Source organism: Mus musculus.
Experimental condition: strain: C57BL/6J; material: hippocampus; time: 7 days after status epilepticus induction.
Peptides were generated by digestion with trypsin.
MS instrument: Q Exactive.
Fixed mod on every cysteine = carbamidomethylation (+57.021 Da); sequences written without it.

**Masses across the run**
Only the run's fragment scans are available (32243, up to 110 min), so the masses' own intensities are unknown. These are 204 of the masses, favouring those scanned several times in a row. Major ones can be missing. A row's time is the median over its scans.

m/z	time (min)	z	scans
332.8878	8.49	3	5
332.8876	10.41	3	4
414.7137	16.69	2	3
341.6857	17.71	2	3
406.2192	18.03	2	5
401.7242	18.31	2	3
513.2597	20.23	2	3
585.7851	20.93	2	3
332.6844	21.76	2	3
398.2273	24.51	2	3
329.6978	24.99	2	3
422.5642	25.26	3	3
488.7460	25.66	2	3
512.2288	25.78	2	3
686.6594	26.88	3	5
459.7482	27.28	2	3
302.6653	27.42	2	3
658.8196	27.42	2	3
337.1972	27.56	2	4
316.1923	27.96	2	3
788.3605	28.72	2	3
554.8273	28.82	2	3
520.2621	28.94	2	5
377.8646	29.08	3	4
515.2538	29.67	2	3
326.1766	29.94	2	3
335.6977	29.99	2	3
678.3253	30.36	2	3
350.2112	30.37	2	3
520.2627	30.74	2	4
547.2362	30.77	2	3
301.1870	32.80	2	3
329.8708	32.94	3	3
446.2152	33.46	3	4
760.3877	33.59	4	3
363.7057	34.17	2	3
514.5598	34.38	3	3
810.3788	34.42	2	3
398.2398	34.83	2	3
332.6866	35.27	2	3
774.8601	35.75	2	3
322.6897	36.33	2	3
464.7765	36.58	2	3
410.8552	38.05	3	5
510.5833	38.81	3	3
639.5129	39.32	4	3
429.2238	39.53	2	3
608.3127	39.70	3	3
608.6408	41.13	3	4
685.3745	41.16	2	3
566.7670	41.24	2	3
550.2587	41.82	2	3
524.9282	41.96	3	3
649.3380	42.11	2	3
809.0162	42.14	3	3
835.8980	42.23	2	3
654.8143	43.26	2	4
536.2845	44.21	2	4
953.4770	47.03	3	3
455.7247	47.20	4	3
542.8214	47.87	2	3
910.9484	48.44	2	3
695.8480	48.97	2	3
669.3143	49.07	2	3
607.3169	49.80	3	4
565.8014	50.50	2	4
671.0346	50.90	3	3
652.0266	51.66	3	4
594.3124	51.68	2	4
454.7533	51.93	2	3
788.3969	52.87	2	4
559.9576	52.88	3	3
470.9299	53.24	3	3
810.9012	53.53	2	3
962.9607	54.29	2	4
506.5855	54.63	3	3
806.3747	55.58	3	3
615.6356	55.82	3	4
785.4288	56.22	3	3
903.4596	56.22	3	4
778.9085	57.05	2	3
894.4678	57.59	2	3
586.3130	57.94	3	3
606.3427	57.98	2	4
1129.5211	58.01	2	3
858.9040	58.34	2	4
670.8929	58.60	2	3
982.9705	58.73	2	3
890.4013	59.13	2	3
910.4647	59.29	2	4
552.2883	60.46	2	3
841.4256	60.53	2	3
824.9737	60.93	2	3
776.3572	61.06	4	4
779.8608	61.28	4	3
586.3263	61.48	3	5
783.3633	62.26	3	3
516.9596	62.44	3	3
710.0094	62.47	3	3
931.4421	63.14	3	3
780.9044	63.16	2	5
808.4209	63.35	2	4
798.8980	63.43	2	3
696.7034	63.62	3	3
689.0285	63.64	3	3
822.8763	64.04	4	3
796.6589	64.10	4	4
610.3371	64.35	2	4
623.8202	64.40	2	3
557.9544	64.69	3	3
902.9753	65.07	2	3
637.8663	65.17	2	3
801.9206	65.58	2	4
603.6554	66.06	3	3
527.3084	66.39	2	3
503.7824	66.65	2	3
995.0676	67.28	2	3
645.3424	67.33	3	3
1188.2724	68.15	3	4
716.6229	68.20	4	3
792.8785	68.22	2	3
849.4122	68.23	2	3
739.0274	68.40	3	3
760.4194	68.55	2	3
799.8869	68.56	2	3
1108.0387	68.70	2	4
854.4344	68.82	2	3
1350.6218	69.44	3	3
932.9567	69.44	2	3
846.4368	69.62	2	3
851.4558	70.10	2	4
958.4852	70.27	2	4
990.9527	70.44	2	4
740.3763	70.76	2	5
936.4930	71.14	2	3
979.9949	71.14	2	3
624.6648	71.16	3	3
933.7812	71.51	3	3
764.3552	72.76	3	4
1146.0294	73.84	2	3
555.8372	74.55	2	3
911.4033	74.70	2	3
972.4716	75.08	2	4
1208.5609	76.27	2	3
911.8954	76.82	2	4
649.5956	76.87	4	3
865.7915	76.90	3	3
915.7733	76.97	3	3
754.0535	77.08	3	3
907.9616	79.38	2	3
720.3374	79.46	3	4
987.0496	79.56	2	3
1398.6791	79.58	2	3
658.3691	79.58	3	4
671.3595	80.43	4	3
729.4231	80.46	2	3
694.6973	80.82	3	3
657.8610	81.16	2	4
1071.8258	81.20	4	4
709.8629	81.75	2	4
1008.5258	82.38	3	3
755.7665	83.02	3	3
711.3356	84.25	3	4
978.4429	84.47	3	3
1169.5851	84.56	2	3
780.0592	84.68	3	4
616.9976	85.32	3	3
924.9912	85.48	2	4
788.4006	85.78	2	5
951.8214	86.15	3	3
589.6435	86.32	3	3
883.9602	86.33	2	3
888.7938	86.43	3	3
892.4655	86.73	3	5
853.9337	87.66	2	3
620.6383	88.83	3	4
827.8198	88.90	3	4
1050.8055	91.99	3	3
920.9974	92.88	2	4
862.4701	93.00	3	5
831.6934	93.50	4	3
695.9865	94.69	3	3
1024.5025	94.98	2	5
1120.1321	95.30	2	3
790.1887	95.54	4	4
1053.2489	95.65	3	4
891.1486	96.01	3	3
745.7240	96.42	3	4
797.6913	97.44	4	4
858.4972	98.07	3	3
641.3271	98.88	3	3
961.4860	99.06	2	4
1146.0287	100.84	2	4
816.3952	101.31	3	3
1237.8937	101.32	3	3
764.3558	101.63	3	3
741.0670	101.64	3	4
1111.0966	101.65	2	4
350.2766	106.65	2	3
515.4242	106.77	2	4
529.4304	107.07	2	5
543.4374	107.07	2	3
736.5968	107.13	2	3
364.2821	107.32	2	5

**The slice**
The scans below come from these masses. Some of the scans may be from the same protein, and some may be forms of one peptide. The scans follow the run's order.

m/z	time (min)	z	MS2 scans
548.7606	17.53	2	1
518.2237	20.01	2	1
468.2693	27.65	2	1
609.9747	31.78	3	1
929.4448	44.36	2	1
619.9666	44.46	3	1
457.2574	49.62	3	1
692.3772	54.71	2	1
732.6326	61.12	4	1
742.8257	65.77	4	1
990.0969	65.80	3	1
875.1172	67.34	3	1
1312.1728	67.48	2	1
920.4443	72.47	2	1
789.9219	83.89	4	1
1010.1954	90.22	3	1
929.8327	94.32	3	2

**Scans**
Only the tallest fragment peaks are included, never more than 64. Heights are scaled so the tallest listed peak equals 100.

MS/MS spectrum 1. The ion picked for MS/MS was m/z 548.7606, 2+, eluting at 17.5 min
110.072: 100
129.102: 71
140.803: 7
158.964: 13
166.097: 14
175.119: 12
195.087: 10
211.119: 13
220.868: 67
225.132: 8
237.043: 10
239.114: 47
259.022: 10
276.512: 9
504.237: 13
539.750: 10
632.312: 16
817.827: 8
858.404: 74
Assignments: y1+ = 175.119; y7+ = 632.312; y9+ = 858.404; b2+ = 239.114; a2+ = 211.119; prec-H2O++ = 539.750; imm H = 110.072
Peptide call: HTPEAGGSGQR - strong
From: A-kinase anchor protein 5 (Akap5, D3YVF0)

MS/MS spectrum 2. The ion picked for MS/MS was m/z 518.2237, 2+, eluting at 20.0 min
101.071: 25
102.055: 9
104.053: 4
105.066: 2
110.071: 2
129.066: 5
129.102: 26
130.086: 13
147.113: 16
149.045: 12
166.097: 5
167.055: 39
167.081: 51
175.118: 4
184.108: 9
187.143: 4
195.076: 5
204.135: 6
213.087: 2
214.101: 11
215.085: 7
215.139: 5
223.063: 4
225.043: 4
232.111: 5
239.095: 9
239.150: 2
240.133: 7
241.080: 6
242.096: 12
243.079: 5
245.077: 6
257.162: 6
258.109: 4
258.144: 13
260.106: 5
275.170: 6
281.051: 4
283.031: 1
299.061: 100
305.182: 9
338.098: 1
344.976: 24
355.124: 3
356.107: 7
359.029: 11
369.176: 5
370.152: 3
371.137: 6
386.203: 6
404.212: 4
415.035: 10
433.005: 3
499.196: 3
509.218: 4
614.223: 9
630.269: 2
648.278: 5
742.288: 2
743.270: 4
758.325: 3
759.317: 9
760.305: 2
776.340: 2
Assignments: y1+ = 147.113; y2+ = 275.170; y3+ = 404.212; y5+ = 648.278; y6+ = 776.340; b2+ = 260.106; y1-H2O+ = 129.102; y1-NH3+ = 130.086; y2-H2O+ = 257.162; y2-NH3+ = 258.144; y3-H2O+ = 386.203; y5-H2O+ = 630.269; y6-H2O+ = 758.325; y6-NH3+ = 759.317; b2-H2O+ = 242.096; b2-NH3+ = 243.079; b3-H2O+ = 370.152; b3-NH3+ = 371.137; b4-H2O+ = 499.196; b5-H2O+ = 614.223; b6-H2O+ = 743.270; a1+ = 101.071; a2+ = 232.111; prec-H2O++ = 509.218; imm E = 102.055; imm M = 104.053
Peptide call: QMQEDEQK - very strong
From: Paralemmin-1 (Palm, Q9Z0P4)

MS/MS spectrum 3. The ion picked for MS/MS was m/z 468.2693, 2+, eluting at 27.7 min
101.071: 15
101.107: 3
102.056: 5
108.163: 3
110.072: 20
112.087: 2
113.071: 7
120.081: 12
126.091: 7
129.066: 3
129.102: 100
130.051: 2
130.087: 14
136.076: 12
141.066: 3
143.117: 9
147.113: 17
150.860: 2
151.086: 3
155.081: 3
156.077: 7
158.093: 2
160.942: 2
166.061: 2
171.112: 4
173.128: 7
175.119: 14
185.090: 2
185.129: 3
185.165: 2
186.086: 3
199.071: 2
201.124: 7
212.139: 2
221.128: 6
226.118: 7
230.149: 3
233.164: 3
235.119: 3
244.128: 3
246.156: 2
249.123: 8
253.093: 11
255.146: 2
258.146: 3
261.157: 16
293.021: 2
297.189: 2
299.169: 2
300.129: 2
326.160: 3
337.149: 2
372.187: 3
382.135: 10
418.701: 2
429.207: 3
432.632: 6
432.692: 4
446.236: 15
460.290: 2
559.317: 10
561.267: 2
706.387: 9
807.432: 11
Assignments: y1+ = 147.113; y2+ = 261.157; y4+ = 446.236; y5+ = 559.317; y6+ = 706.387; y7+ = 807.432; b2+ = 230.149; y1-H2O+ = 129.102; y1-NH3+ = 130.087; y2-NH3+ = 244.128; y3-NH3+ = 372.187; y4-NH3+ = 429.207; b2-H2O+ = 212.139; a1+ = 101.107; int LGQ = 299.169; int GQN = 300.129; imm Q = 101.071; imm F = 120.081
Peptide call: KTFLGQNK - very strong
From: Protein RUFY3 (Rufy3, Q9D394)

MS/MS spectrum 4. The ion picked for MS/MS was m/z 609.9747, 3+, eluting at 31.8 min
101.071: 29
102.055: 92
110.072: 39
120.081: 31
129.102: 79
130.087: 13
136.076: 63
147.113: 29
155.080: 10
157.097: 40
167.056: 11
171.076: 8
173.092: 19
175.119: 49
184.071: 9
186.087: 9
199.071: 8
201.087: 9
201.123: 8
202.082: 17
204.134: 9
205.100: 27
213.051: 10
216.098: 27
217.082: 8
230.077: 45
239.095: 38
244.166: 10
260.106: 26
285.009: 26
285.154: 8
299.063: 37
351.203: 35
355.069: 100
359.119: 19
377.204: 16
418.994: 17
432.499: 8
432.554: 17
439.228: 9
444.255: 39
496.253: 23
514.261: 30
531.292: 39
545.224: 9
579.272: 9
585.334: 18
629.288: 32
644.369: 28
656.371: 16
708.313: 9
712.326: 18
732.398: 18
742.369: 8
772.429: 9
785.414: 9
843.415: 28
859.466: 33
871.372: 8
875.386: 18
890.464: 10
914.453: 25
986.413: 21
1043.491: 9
Assignments: y1+ = 147.113; y3+ = 377.204; y4+ = 514.261; y5+ = 629.288; y6+ = 742.369; y7+ = 843.415; y9+ = 1043.491; b6+ = 585.334; b7+ = 656.371; b8+ = 785.414; b9+ = 914.453; y1-H2O+ = 129.102; y1-NH3+ = 130.087; y4-H2O+ = 496.253; imm Q = 101.071; imm E = 102.055; imm H = 110.072
Peptide call: KATVGQAEEATIDHTEK - very strong
From: A-kinase anchor protein 5 (Akap5, D3YVF0)

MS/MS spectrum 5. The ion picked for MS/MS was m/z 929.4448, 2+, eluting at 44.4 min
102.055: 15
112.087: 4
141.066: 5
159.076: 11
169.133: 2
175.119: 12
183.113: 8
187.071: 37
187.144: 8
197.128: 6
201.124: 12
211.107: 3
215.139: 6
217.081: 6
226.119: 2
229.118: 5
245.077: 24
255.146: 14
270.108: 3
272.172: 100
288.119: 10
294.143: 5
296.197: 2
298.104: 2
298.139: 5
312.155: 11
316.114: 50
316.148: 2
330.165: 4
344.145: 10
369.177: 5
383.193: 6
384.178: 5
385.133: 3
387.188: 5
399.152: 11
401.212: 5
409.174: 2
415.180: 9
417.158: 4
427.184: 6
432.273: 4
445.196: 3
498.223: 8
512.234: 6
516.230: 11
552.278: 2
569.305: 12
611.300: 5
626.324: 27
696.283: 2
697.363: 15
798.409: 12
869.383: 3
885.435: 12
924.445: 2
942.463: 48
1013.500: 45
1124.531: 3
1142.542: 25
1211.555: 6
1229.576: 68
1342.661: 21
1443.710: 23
Assignments: y1+ = 175.119; y2+ = 272.172; y3+ = 401.212; y5+ = 569.305; y6+ = 626.324; y7+ = 697.363; y8+ = 798.409; y9+ = 885.435; y10+ = 942.463; y11+ = 1013.500; y12+ = 1142.542; y13+ = 1229.576; y14+ = 1342.661; y15+ = 1443.710; b2+ = 187.071; b3+ = 316.114; b4+ = 415.180; b5+ = 516.230; y2-NH3+ = 255.146; y5-NH3+ = 552.278; y10-H2O+ = 924.445; y12-H2O+ = 1124.531; y13-H2O+ = 1211.555; b3-H2O+ = 298.104; b5-H2O+ = 498.223; b6-H2O+ = 611.300; a2+ = 159.076; a3+ = 288.119; a4+ = 387.188; int VT-H2O = 183.113; int TL-CO = 187.144; int TL-H2O = 197.128; int VT = 201.124; int EV-H2O = 211.107; int TL = 215.139; int SE = 217.081; int AGP = 226.119; int EV = 229.118; int DE = 245.077; int PAE = 298.139; int EVT-H2O = 312.155; int EVT = 330.165; int DEV = 344.145; int DEVT = 445.196; imm E = 102.055; imm R-NH3 = 112.087
Peptide call: ADEVTLSEAGSTAGPAEPR - very strong
From: Paralemmin-1 (Palm, Q9Z0P4)

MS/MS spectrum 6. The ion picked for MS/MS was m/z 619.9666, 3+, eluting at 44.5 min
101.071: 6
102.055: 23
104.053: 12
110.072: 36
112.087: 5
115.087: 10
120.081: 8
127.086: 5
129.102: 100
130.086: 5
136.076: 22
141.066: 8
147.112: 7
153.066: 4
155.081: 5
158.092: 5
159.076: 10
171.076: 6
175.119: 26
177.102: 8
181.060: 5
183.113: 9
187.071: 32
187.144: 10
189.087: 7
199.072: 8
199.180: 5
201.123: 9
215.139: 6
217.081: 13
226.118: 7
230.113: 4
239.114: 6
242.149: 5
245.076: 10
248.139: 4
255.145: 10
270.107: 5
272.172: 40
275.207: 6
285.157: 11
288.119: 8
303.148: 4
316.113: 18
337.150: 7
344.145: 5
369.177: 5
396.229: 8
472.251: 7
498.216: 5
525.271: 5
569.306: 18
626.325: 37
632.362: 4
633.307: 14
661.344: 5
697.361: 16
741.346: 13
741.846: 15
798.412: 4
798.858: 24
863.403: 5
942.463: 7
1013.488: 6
The same neutral mass as scan 5, at another charge and at about the same time. Recurring here: that scan's b3+, y1+, y2+, y5+, y6+, y7+, y8+ and y10+.
Assignments: y1+ = 175.119; y2+ = 272.172; y4+ = 472.251; y5+ = 569.306; y5++ = 285.157; y6+ = 626.325; y7+ = 697.361; y8+ = 798.412; y10+ = 942.463; b2+ = 187.071; b3+ = 316.113; y1-NH3+ = 158.092; y2-NH3+ = 255.145; b5-H2O+ = 498.216; a2+ = 159.076; a3+ = 288.119; int AGP = 226.118; int TAG = 230.113; int DEV = 344.145; imm E = 102.055; imm R-NH3 = 112.087
Peptide call: ADEVTLSEAGSTAGPAEPR - very strong
From: Paralemmin-1 (Palm, Q9Z0P4)

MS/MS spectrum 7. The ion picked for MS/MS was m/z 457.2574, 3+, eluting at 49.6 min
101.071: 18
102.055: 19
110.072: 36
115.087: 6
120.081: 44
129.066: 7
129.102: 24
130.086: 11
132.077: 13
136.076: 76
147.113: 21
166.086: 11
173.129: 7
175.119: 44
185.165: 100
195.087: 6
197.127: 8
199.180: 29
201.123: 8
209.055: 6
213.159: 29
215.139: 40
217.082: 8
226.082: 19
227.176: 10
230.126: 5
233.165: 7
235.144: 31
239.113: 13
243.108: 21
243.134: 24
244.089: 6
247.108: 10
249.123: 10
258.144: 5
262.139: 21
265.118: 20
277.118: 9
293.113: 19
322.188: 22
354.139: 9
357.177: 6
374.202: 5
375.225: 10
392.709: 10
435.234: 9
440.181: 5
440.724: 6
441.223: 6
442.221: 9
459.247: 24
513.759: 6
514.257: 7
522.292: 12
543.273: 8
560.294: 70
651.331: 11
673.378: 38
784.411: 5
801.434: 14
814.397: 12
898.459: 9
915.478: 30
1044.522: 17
Assignments: y1+ = 175.119; y2+ = 322.188; y3+ = 459.247; y3++ = 230.126; y4+ = 560.294; y5+ = 673.378; y6+ = 801.434; y7+ = 915.478; y8+ = 1044.522; b2+ = 213.159; y3-NH3+ = 442.221; y6-NH3+ = 784.411; y6-NH3++ = 392.709; y7-NH3+ = 898.459; y8-H2O++ = 513.759; a2+ = 185.165; int IT-H2O = 197.127; int LL-CO = 199.180; int IT = 215.139; int LL = 227.176; int TH = 239.113; int NQ = 243.108; int LE = 243.134; int LEN = 357.177; imm Q = 101.071; imm E = 102.055; imm H = 110.072; imm F = 120.081; y8-H2O++ isotope = 514.257
Peptide call: VLLENQITHFR - very strong
From: Calcium-dependent secretion activator 1 (Cadps, Q80TJ1)

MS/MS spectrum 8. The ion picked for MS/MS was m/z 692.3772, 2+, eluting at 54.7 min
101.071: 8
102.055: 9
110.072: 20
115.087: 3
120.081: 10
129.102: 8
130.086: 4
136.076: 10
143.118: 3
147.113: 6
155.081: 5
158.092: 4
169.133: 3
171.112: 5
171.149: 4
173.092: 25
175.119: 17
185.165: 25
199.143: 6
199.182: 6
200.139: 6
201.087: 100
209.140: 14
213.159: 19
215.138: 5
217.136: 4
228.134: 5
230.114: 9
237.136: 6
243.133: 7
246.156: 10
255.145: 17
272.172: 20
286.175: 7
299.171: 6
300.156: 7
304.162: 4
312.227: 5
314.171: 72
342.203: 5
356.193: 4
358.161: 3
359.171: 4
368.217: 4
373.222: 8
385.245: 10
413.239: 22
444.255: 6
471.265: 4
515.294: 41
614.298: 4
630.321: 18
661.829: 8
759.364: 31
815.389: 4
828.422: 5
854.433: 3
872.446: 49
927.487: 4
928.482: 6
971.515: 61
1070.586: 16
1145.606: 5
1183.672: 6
Assignments: y1+ = 175.119; y2+ = 272.172; y3+ = 373.222; y4+ = 444.255; y5+ = 515.294; y6+ = 630.321; y7+ = 759.364; y8+ = 872.446; y9+ = 971.515; y10+ = 1070.586; y11+ = 1183.672; b2+ = 201.087; b3+ = 314.171; b4+ = 413.239; y1-NH3+ = 158.092; y2-NH3+ = 255.145; y3-NH3+ = 356.193; y8-H2O+ = 854.433; a2+ = 173.092; a3+ = 286.175; a4+ = 385.245; int VV-CO = 171.149; int LV-CO = 185.165; int VV = 199.143; int LV = 213.159; int EL-CO = 215.138; int EL = 243.133; int LVV = 312.227; int ELV = 342.203; int IED = 358.161; imm E = 102.055
Peptide call: AELVVIEDAATPR - very strong
From: Paralemmin-1 (Palm, Q9Z0P4)

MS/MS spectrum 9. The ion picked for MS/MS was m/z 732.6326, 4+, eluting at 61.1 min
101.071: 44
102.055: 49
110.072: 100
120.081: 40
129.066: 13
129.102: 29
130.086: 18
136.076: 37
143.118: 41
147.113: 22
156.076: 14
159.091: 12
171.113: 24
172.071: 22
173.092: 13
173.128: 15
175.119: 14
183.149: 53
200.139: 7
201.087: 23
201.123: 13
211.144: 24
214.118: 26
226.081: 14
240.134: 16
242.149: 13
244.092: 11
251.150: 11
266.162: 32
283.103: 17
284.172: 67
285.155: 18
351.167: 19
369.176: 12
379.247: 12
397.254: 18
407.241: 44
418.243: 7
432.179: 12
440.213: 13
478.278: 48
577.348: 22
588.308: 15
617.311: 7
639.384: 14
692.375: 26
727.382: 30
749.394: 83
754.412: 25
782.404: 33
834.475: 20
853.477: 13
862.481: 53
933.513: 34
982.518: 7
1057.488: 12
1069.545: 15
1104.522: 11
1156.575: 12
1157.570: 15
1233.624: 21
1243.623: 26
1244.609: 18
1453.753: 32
Assignments: y1+ = 147.113; y2+ = 284.172; y3+ = 397.254; y5+ = 639.384; y6+ = 754.412; y7+ = 853.477; y8+ = 982.518; y9+ = 1069.545; y10+ = 1156.575; y11+ = 1243.623; y13+ = 1453.753; y13++ = 727.382; b2+ = 171.113; b4+ = 407.241; b5+ = 478.278; b6+ = 577.348; b7+ = 692.375; b8+ = 749.394; b9+ = 862.481; b10+ = 933.513; b13+ = 1233.624; b13++ = 617.311; y1-H2O+ = 129.102; y1-NH3+ = 130.086; y2-H2O+ = 266.162; y3-H2O+ = 379.247; y7-H2O++ = 418.243; y14-H2O++ = 782.404; a2+ = 143.118; int NG = 172.071; int AE-CO = 173.092; int LS-CO = 173.128; int PL-CO = 183.149; int AE = 201.087; int LS = 201.123; int PL = 211.144; int EN-H2O = 226.081; int IQ = 242.149; int EN = 244.092; int IH = 251.150; int NGI = 285.155; imm Q = 101.071; imm E = 102.055; imm H = 110.072; y10+ isotope = 1157.570
Peptide call: AVVHAVDGIAENGIQPLSSSEVDELIHK - very strong
From: a variant or close relative of Paralemmin-1 (Palm, Q9Z0P4)

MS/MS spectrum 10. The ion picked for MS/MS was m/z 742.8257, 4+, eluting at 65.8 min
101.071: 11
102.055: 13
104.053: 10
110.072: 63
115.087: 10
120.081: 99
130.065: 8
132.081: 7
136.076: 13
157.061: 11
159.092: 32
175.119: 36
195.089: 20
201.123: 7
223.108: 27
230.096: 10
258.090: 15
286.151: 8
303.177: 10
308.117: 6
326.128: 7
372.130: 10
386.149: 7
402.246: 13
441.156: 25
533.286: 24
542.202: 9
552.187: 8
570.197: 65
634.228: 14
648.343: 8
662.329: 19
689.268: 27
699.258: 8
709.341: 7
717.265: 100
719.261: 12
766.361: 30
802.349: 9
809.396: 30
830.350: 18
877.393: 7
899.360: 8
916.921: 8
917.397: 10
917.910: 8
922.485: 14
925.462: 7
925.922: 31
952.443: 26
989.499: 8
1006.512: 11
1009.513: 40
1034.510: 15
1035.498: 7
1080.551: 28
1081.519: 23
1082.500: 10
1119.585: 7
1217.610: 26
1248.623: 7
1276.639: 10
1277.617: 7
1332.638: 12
Assignments: y1+ = 175.119; y2+ = 303.177; y3+ = 402.246; y4+ = 533.286; y5+ = 662.329; y6+ = 809.396; y7+ = 922.485; y8+ = 1009.513; y9+ = 1080.551; y10+ = 1217.610; y11+ = 1332.638; y14++ = 877.393; y15++ = 925.922; b2+ = 195.089; b3+ = 326.128; b4+ = 441.156; b5+ = 570.197; b6+ = 717.265; b7+ = 830.350; y2-NH3+ = 286.151; y15-H2O++ = 916.921; b3-H2O+ = 308.117; b5-H2O+ = 552.187; b6-H2O+ = 699.258; a5+ = 542.202; a6+ = 689.268; int IS = 201.123; int PC-CO = 230.096; int PC = 258.090; int NPC = 372.130; int PCNFD = 634.228; imm Q = 101.071; imm E = 102.055; imm M = 104.053; imm H = 110.072; imm F = 120.081
Peptide call: HGMDEFISSNPCNFDHASLFEMVQR - very strong
From: Calcium-dependent secretion activator 1 (Cadps, Q80TJ1)

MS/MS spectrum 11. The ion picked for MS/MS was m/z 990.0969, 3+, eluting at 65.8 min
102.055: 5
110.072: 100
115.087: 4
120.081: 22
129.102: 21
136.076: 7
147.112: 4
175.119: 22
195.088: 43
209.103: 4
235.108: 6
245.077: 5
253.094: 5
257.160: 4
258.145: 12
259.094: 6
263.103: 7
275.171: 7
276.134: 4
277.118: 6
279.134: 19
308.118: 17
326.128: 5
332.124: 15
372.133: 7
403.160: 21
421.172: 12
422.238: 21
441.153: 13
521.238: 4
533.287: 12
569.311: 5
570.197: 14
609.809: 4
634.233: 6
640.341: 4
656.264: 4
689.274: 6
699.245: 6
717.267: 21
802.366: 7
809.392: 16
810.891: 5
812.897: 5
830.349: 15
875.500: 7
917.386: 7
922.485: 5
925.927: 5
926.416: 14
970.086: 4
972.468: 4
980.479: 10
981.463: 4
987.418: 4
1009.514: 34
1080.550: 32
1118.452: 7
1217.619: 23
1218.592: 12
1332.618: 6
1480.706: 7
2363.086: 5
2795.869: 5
Same neutral mass as scan 10, at another charge and at about the same time. Recurring here: that scan's y4+, y6+, y7+, y8+, y9+, y10+, y11+ and y15++.
Assignments: y1+ = 175.119; y4+ = 533.287; y6+ = 809.392; y7+ = 922.485; y8+ = 1009.514; y9+ = 1080.550; y10+ = 1217.619; y11+ = 1332.618; y15++ = 925.927; b2+ = 195.088; b3+ = 326.128; b4+ = 441.153; b5+ = 570.197; b6+ = 717.267; b7+ = 830.349; b8+ = 917.386; b10+ = 1118.452; b3-H2O+ = 308.118; b6-H2O+ = 699.245; a6+ = 689.274; int HA = 209.103; int FD-CO = 235.108; int DE = 245.077; int DH = 253.094; int FD = 263.103; int EF = 277.118; int NPC = 372.133; int PCNFD = 634.233; imm E = 102.055; imm H = 110.072; imm F = 120.081
Peptide call: HGMDEFISSNPCNFDHASLFEMVQR - very strong
From: Calcium-dependent secretion activator 1 (Cadps, Q80TJ1)

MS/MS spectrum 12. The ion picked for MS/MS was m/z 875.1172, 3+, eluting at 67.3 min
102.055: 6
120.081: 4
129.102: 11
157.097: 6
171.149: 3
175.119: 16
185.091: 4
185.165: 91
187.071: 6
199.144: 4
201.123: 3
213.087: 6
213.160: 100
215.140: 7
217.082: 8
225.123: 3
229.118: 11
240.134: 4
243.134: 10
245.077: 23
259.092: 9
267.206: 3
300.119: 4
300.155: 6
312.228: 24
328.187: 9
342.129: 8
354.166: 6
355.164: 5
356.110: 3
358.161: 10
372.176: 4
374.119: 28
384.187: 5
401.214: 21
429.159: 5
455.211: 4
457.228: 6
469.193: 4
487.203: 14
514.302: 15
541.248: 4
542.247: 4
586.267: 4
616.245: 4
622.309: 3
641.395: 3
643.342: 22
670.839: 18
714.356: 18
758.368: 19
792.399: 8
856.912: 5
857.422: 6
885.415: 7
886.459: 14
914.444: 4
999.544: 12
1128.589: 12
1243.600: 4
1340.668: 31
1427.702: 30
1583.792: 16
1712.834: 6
Assignments: y1+ = 175.119; y3+ = 401.214; y4+ = 514.302; y5+ = 643.342; y6+ = 758.368; y7+ = 886.459; y8+ = 999.544; y9+ = 1128.589; y10++ = 622.309; y11+ = 1340.668; y11++ = 670.839; y12+ = 1427.702; y12++ = 714.356; y14+ = 1583.792; y14++ = 792.399; y15+ = 1712.834; y15++ = 856.912; b2+ = 213.160; b3+ = 312.228; y3-NH3+ = 384.187; a2+ = 185.165; int GV-CO = 129.102; int GV = 157.097; int VV-CO = 171.149; int SP = 185.091; int EG = 187.071; int VV = 199.144; int LD-CO = 201.123; int PD = 213.087; int EL-CO = 215.140; int DE-CO = 217.082; int EL-H2O = 225.123; int LD = 229.118; int EL = 243.134; int DE = 245.077; int EE = 259.092; int SPD = 300.119; int LEG = 300.155; int VLD = 328.187; int PDE = 342.129; int EEL-H2O = 354.166; int DEE-H2O = 356.110; int LDE = 358.161; int EEL = 372.176; int DEE = 374.119; int SPDE = 429.159; int PDEL = 455.211; int VLDE = 457.228; int LDEE = 487.203; imm E = 102.055
Peptide call: LVVLDEELEGVSPDELKDELPER - very strong
From: Glia maturation factor beta (Gmfb, Q9CQI3)

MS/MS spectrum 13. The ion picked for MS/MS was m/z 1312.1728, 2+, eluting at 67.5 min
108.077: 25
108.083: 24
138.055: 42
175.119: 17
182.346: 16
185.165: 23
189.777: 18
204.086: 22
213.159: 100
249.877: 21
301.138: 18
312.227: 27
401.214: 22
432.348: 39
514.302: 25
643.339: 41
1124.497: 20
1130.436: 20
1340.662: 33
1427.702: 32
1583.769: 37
The same neutral mass as scan 12, in a different charge state and at about the same time. Shared peaks include that scan's b3+, y1+, y3+, y4+, y5+, y11+, y12+ and y14+.
Assignments: y1+ = 175.119; y3+ = 401.214; y4+ = 514.302; y5+ = 643.339; y11+ = 1340.662; y12+ = 1427.702; y14+ = 1583.769; b2+ = 213.159; b3+ = 312.227; a2+ = 185.165
Peptide call: LVVLDEELEGVSPDELKDELPER - strong
From: Glia maturation factor beta (Gmfb, Q9CQI3)

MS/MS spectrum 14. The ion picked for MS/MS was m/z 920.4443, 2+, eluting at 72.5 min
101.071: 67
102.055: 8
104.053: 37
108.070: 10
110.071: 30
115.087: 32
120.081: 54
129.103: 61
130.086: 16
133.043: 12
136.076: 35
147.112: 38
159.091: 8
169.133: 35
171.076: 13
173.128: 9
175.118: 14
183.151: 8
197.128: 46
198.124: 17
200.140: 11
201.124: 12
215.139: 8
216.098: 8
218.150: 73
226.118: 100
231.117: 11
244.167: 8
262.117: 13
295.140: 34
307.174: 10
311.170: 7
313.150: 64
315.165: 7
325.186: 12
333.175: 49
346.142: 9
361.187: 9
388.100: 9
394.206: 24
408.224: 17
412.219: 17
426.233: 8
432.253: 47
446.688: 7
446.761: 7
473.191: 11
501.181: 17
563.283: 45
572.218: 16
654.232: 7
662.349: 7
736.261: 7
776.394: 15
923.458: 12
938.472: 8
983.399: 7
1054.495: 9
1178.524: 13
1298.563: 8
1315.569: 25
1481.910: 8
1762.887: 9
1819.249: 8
Assignments: y1+ = 147.112; y2+ = 218.150; y3+ = 333.175; y4+ = 432.253; y5+ = 563.283; y6+ = 662.349; y7+ = 776.394; y8+ = 923.458; y9+ = 1054.495; y11+ = 1315.569; b2+ = 197.128; b3+ = 325.186; b4+ = 412.219; b10+ = 1178.524; y1-H2O+ = 129.103; y1-NH3+ = 130.086; y2-H2O+ = 200.140; y2-NH3+ = 201.124; y3-H2O+ = 315.165; y11-NH3+ = 1298.563; b3-H2O+ = 307.174; b4-H2O+ = 394.206; a2+ = 169.133; int PQ-CO = 198.124; int QS = 216.098; int PQ = 226.118; int VM = 231.117; int FN = 262.117; int PQS-H2O = 295.140; int PQS = 313.150; int MVD = 346.142; int FNV = 361.187; int PQSI = 426.233; imm Q = 101.071; imm M = 104.053; imm F = 120.081; imm C(cam) = 133.043
Peptide call: VPQSICTMFNVMVDAK - very strong
From: Calcium-dependent secretion activator 1 (Cadps, Q80TJ1)

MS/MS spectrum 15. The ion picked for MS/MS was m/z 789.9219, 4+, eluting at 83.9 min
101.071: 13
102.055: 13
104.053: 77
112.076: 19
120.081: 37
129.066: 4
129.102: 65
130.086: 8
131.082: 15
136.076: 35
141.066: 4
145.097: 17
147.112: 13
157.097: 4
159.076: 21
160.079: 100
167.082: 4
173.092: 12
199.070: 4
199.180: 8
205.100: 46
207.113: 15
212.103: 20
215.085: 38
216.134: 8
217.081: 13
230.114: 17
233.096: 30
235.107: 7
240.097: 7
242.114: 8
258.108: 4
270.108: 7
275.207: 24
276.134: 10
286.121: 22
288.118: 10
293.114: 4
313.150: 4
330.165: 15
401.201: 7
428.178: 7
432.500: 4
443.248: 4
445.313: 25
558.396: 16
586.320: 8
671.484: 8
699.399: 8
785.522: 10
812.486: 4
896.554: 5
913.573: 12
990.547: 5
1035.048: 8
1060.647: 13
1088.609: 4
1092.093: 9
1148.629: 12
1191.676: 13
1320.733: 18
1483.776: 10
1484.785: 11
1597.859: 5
Assignments: y1+ = 147.112; y2+ = 275.207; y4+ = 445.313; y5+ = 558.396; y6+ = 671.484; y7+ = 785.522; y8+ = 913.573; y9+ = 1060.647; y10+ = 1191.676; y11+ = 1320.733; y12+ = 1483.776; y17++ = 1035.048; b2+ = 233.096; y1-H2O+ = 129.102; y1-NH3+ = 130.086; y8-NH3+ = 896.554; b2-H2O+ = 215.085; b3-H2O+ = 286.121; a2+ = 205.100; a3+ = 276.134; int AS-CO = 131.082; int AS-H2O = 141.066; int TA-CO = 145.097; int AS = 159.076; int TA = 173.092; int SE-H2O = 199.070; int ASA-H2O = 212.103; int SK = 216.134; int SE = 217.081; int ASA = 230.114; int EQ-H2O = 240.097; int EQ = 258.108; int ASE-H2O = 270.108; int ASE = 288.118; int YE = 293.114; int SEL = 330.165; int ASEL = 401.201; int SELI = 443.248; imm Q = 101.071; imm E = 102.055; imm M = 104.053; imm F = 120.081; imm Y = 136.076; y12+ isotope = 1484.785
Peptide call: MTASAASELILSKEQLYEMFQNILGIKK - strong
From: Calcium-dependent secretion activator 1 (Cadps, Q80TJ1)

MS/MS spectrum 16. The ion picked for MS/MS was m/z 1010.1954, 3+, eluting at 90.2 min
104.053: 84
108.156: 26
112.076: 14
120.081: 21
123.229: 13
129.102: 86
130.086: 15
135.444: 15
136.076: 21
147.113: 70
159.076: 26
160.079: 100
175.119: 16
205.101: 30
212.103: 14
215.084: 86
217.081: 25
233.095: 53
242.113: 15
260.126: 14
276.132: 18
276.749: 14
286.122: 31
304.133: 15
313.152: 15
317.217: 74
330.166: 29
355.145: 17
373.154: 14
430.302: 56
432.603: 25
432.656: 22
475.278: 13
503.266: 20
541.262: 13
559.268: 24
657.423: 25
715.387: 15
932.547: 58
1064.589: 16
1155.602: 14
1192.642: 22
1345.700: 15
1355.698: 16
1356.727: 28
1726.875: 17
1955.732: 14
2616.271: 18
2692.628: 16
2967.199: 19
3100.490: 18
Compared with scan 15, this peptide measures about 128.09 Da lighter. The peaks in common include scan 15's b2+ and y1+. Moved by the same mass: scan 15's y4+ to 317.217 (y3+ here), y5+ to 430.302 (y4+ here), y7+ to 657.423 (y6+ here), y9+ to 932.547 (y8+ here), y11+ to 1192.642 (y10+ here).
Assignments: y1+ = 147.113; y3+ = 317.217; y4+ = 430.302; y6+ = 657.423; y8+ = 932.547; y10+ = 1192.642; y11+ = 1355.698; b2+ = 233.095; b3+ = 304.133; y1-H2O+ = 129.102; y1-NH3+ = 130.086; b2-H2O+ = 215.084; b3-H2O+ = 286.122; b4-H2O+ = 373.154; a2+ = 205.101; int AS = 159.076; int SE = 217.081; int FQ = 276.132; int SEL = 330.166; imm M = 104.053; imm F = 120.081; imm Y = 136.076
Peptide call: MTASAASELILSKEQLYEMFQNILGIK - strong
From: Calcium-dependent secretion activator 1 (Cadps, Q80TJ1)

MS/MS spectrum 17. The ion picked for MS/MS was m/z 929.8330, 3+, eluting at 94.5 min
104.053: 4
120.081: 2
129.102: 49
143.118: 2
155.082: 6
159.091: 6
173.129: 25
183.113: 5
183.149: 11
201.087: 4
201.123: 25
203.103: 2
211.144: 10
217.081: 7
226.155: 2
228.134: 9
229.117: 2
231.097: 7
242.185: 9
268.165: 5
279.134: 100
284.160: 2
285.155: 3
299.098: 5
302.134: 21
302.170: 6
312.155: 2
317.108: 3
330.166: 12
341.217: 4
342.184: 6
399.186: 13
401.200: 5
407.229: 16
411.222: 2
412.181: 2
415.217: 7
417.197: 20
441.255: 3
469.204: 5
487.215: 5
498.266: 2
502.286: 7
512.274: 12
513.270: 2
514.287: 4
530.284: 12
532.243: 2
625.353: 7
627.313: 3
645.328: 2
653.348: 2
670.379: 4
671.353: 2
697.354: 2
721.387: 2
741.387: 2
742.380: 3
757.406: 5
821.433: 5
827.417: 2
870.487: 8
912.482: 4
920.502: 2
Assignments: y2+ = 279.134; y3+ = 407.229; y7+ = 821.433; y7++ = 411.222; y8+ = 920.502; b2+ = 201.123; b3+ = 302.170; b4+ = 417.197; b5+ = 530.284; b7+ = 757.406; b8+ = 870.487; b2-H2O+ = 183.113; b3-H2O+ = 284.160; b4-H2O+ = 399.186; b5-H2O+ = 512.274; b6-H2O+ = 625.353; a2+ = 173.129; a5+ = 502.286; int GP = 155.082; int PL-CO = 183.149; int EA = 201.087; int TE-CO = 203.103; int PL = 211.144; int TD = 217.081; int KP = 226.155; int IN = 228.134; int DI = 229.117; int TE = 231.097; int LK = 242.185; int LGP = 268.165; int NIG = 285.155; int TEA = 302.134; int ITD-H2O = 312.155; int GGSD = 317.108; int ITD = 330.166; int IIN = 341.217; int PLM = 342.184; int VTEA = 401.200; int TEAL = 415.217; imm M = 104.053
Peptide call: SITDIINIGIGGSDLGPLMVTEALKPY - strong
From: Glucose-6-phosphate isomerase (Gpi, P06745)

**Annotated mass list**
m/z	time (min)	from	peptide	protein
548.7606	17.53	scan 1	HTPEAGGSGQR	Akap5
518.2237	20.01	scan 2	QMQEDEQK	Palm
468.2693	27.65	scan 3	KTFLGQNK	Rufy3
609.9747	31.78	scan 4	KATVGQAEEATIDHTEK	Akap5
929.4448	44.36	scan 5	ADEVTLSEAGSTAGPAEPR	Palm
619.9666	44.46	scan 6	ADEVTLSEAGSTAGPAEPR	Palm
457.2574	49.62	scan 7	VLLENQITHFR	Cadps
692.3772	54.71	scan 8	AELVVIEDAATPR	Palm
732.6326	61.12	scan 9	AVVHAVDGIAENGIQPLSSSEVDELIHK	a variant or close relative of Palm
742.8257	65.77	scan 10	HGMDEFISSNPCNFDHASLFEMVQR	Cadps
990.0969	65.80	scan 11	HGMDEFISSNPCNFDHASLFEMVQR	Cadps
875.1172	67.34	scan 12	LVVLDEELEGVSPDELKDELPER	Gmfb
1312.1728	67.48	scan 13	LVVLDEELEGVSPDELKDELPER	Gmfb
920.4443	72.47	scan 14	VPQSICTMFNVMVDAK	Cadps
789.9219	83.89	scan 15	MTASAASELILSKEQLYEMFQNILGIKK	Cadps
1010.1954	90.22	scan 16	MTASAASELILSKEQLYEMFQNILGIK	Cadps
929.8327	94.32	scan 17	SITDIINIGIGGSDLGPLMVTEALKPY	Gpi

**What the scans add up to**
- Scans 1 and 4: 2 peptides of A-kinase anchor protein 5 (Akap5, D3YVF0). These scans cover residues 61-71 and 377-393 of its 745 residues.
- Scans 2, 5, 6, 8 and 9: 4 peptides of Paralemmin-1 (Palm, Q9Z0P4) or of its close relatives.
- Scans 7, 10, 11, 14, 15 and 16: 5 peptides of Calcium-dependent secretion activator 1 (Cadps, Q80TJ1). These scans cover residues 256-283, 665-689, 790-800 and 1132-1147 of its 1355 residues.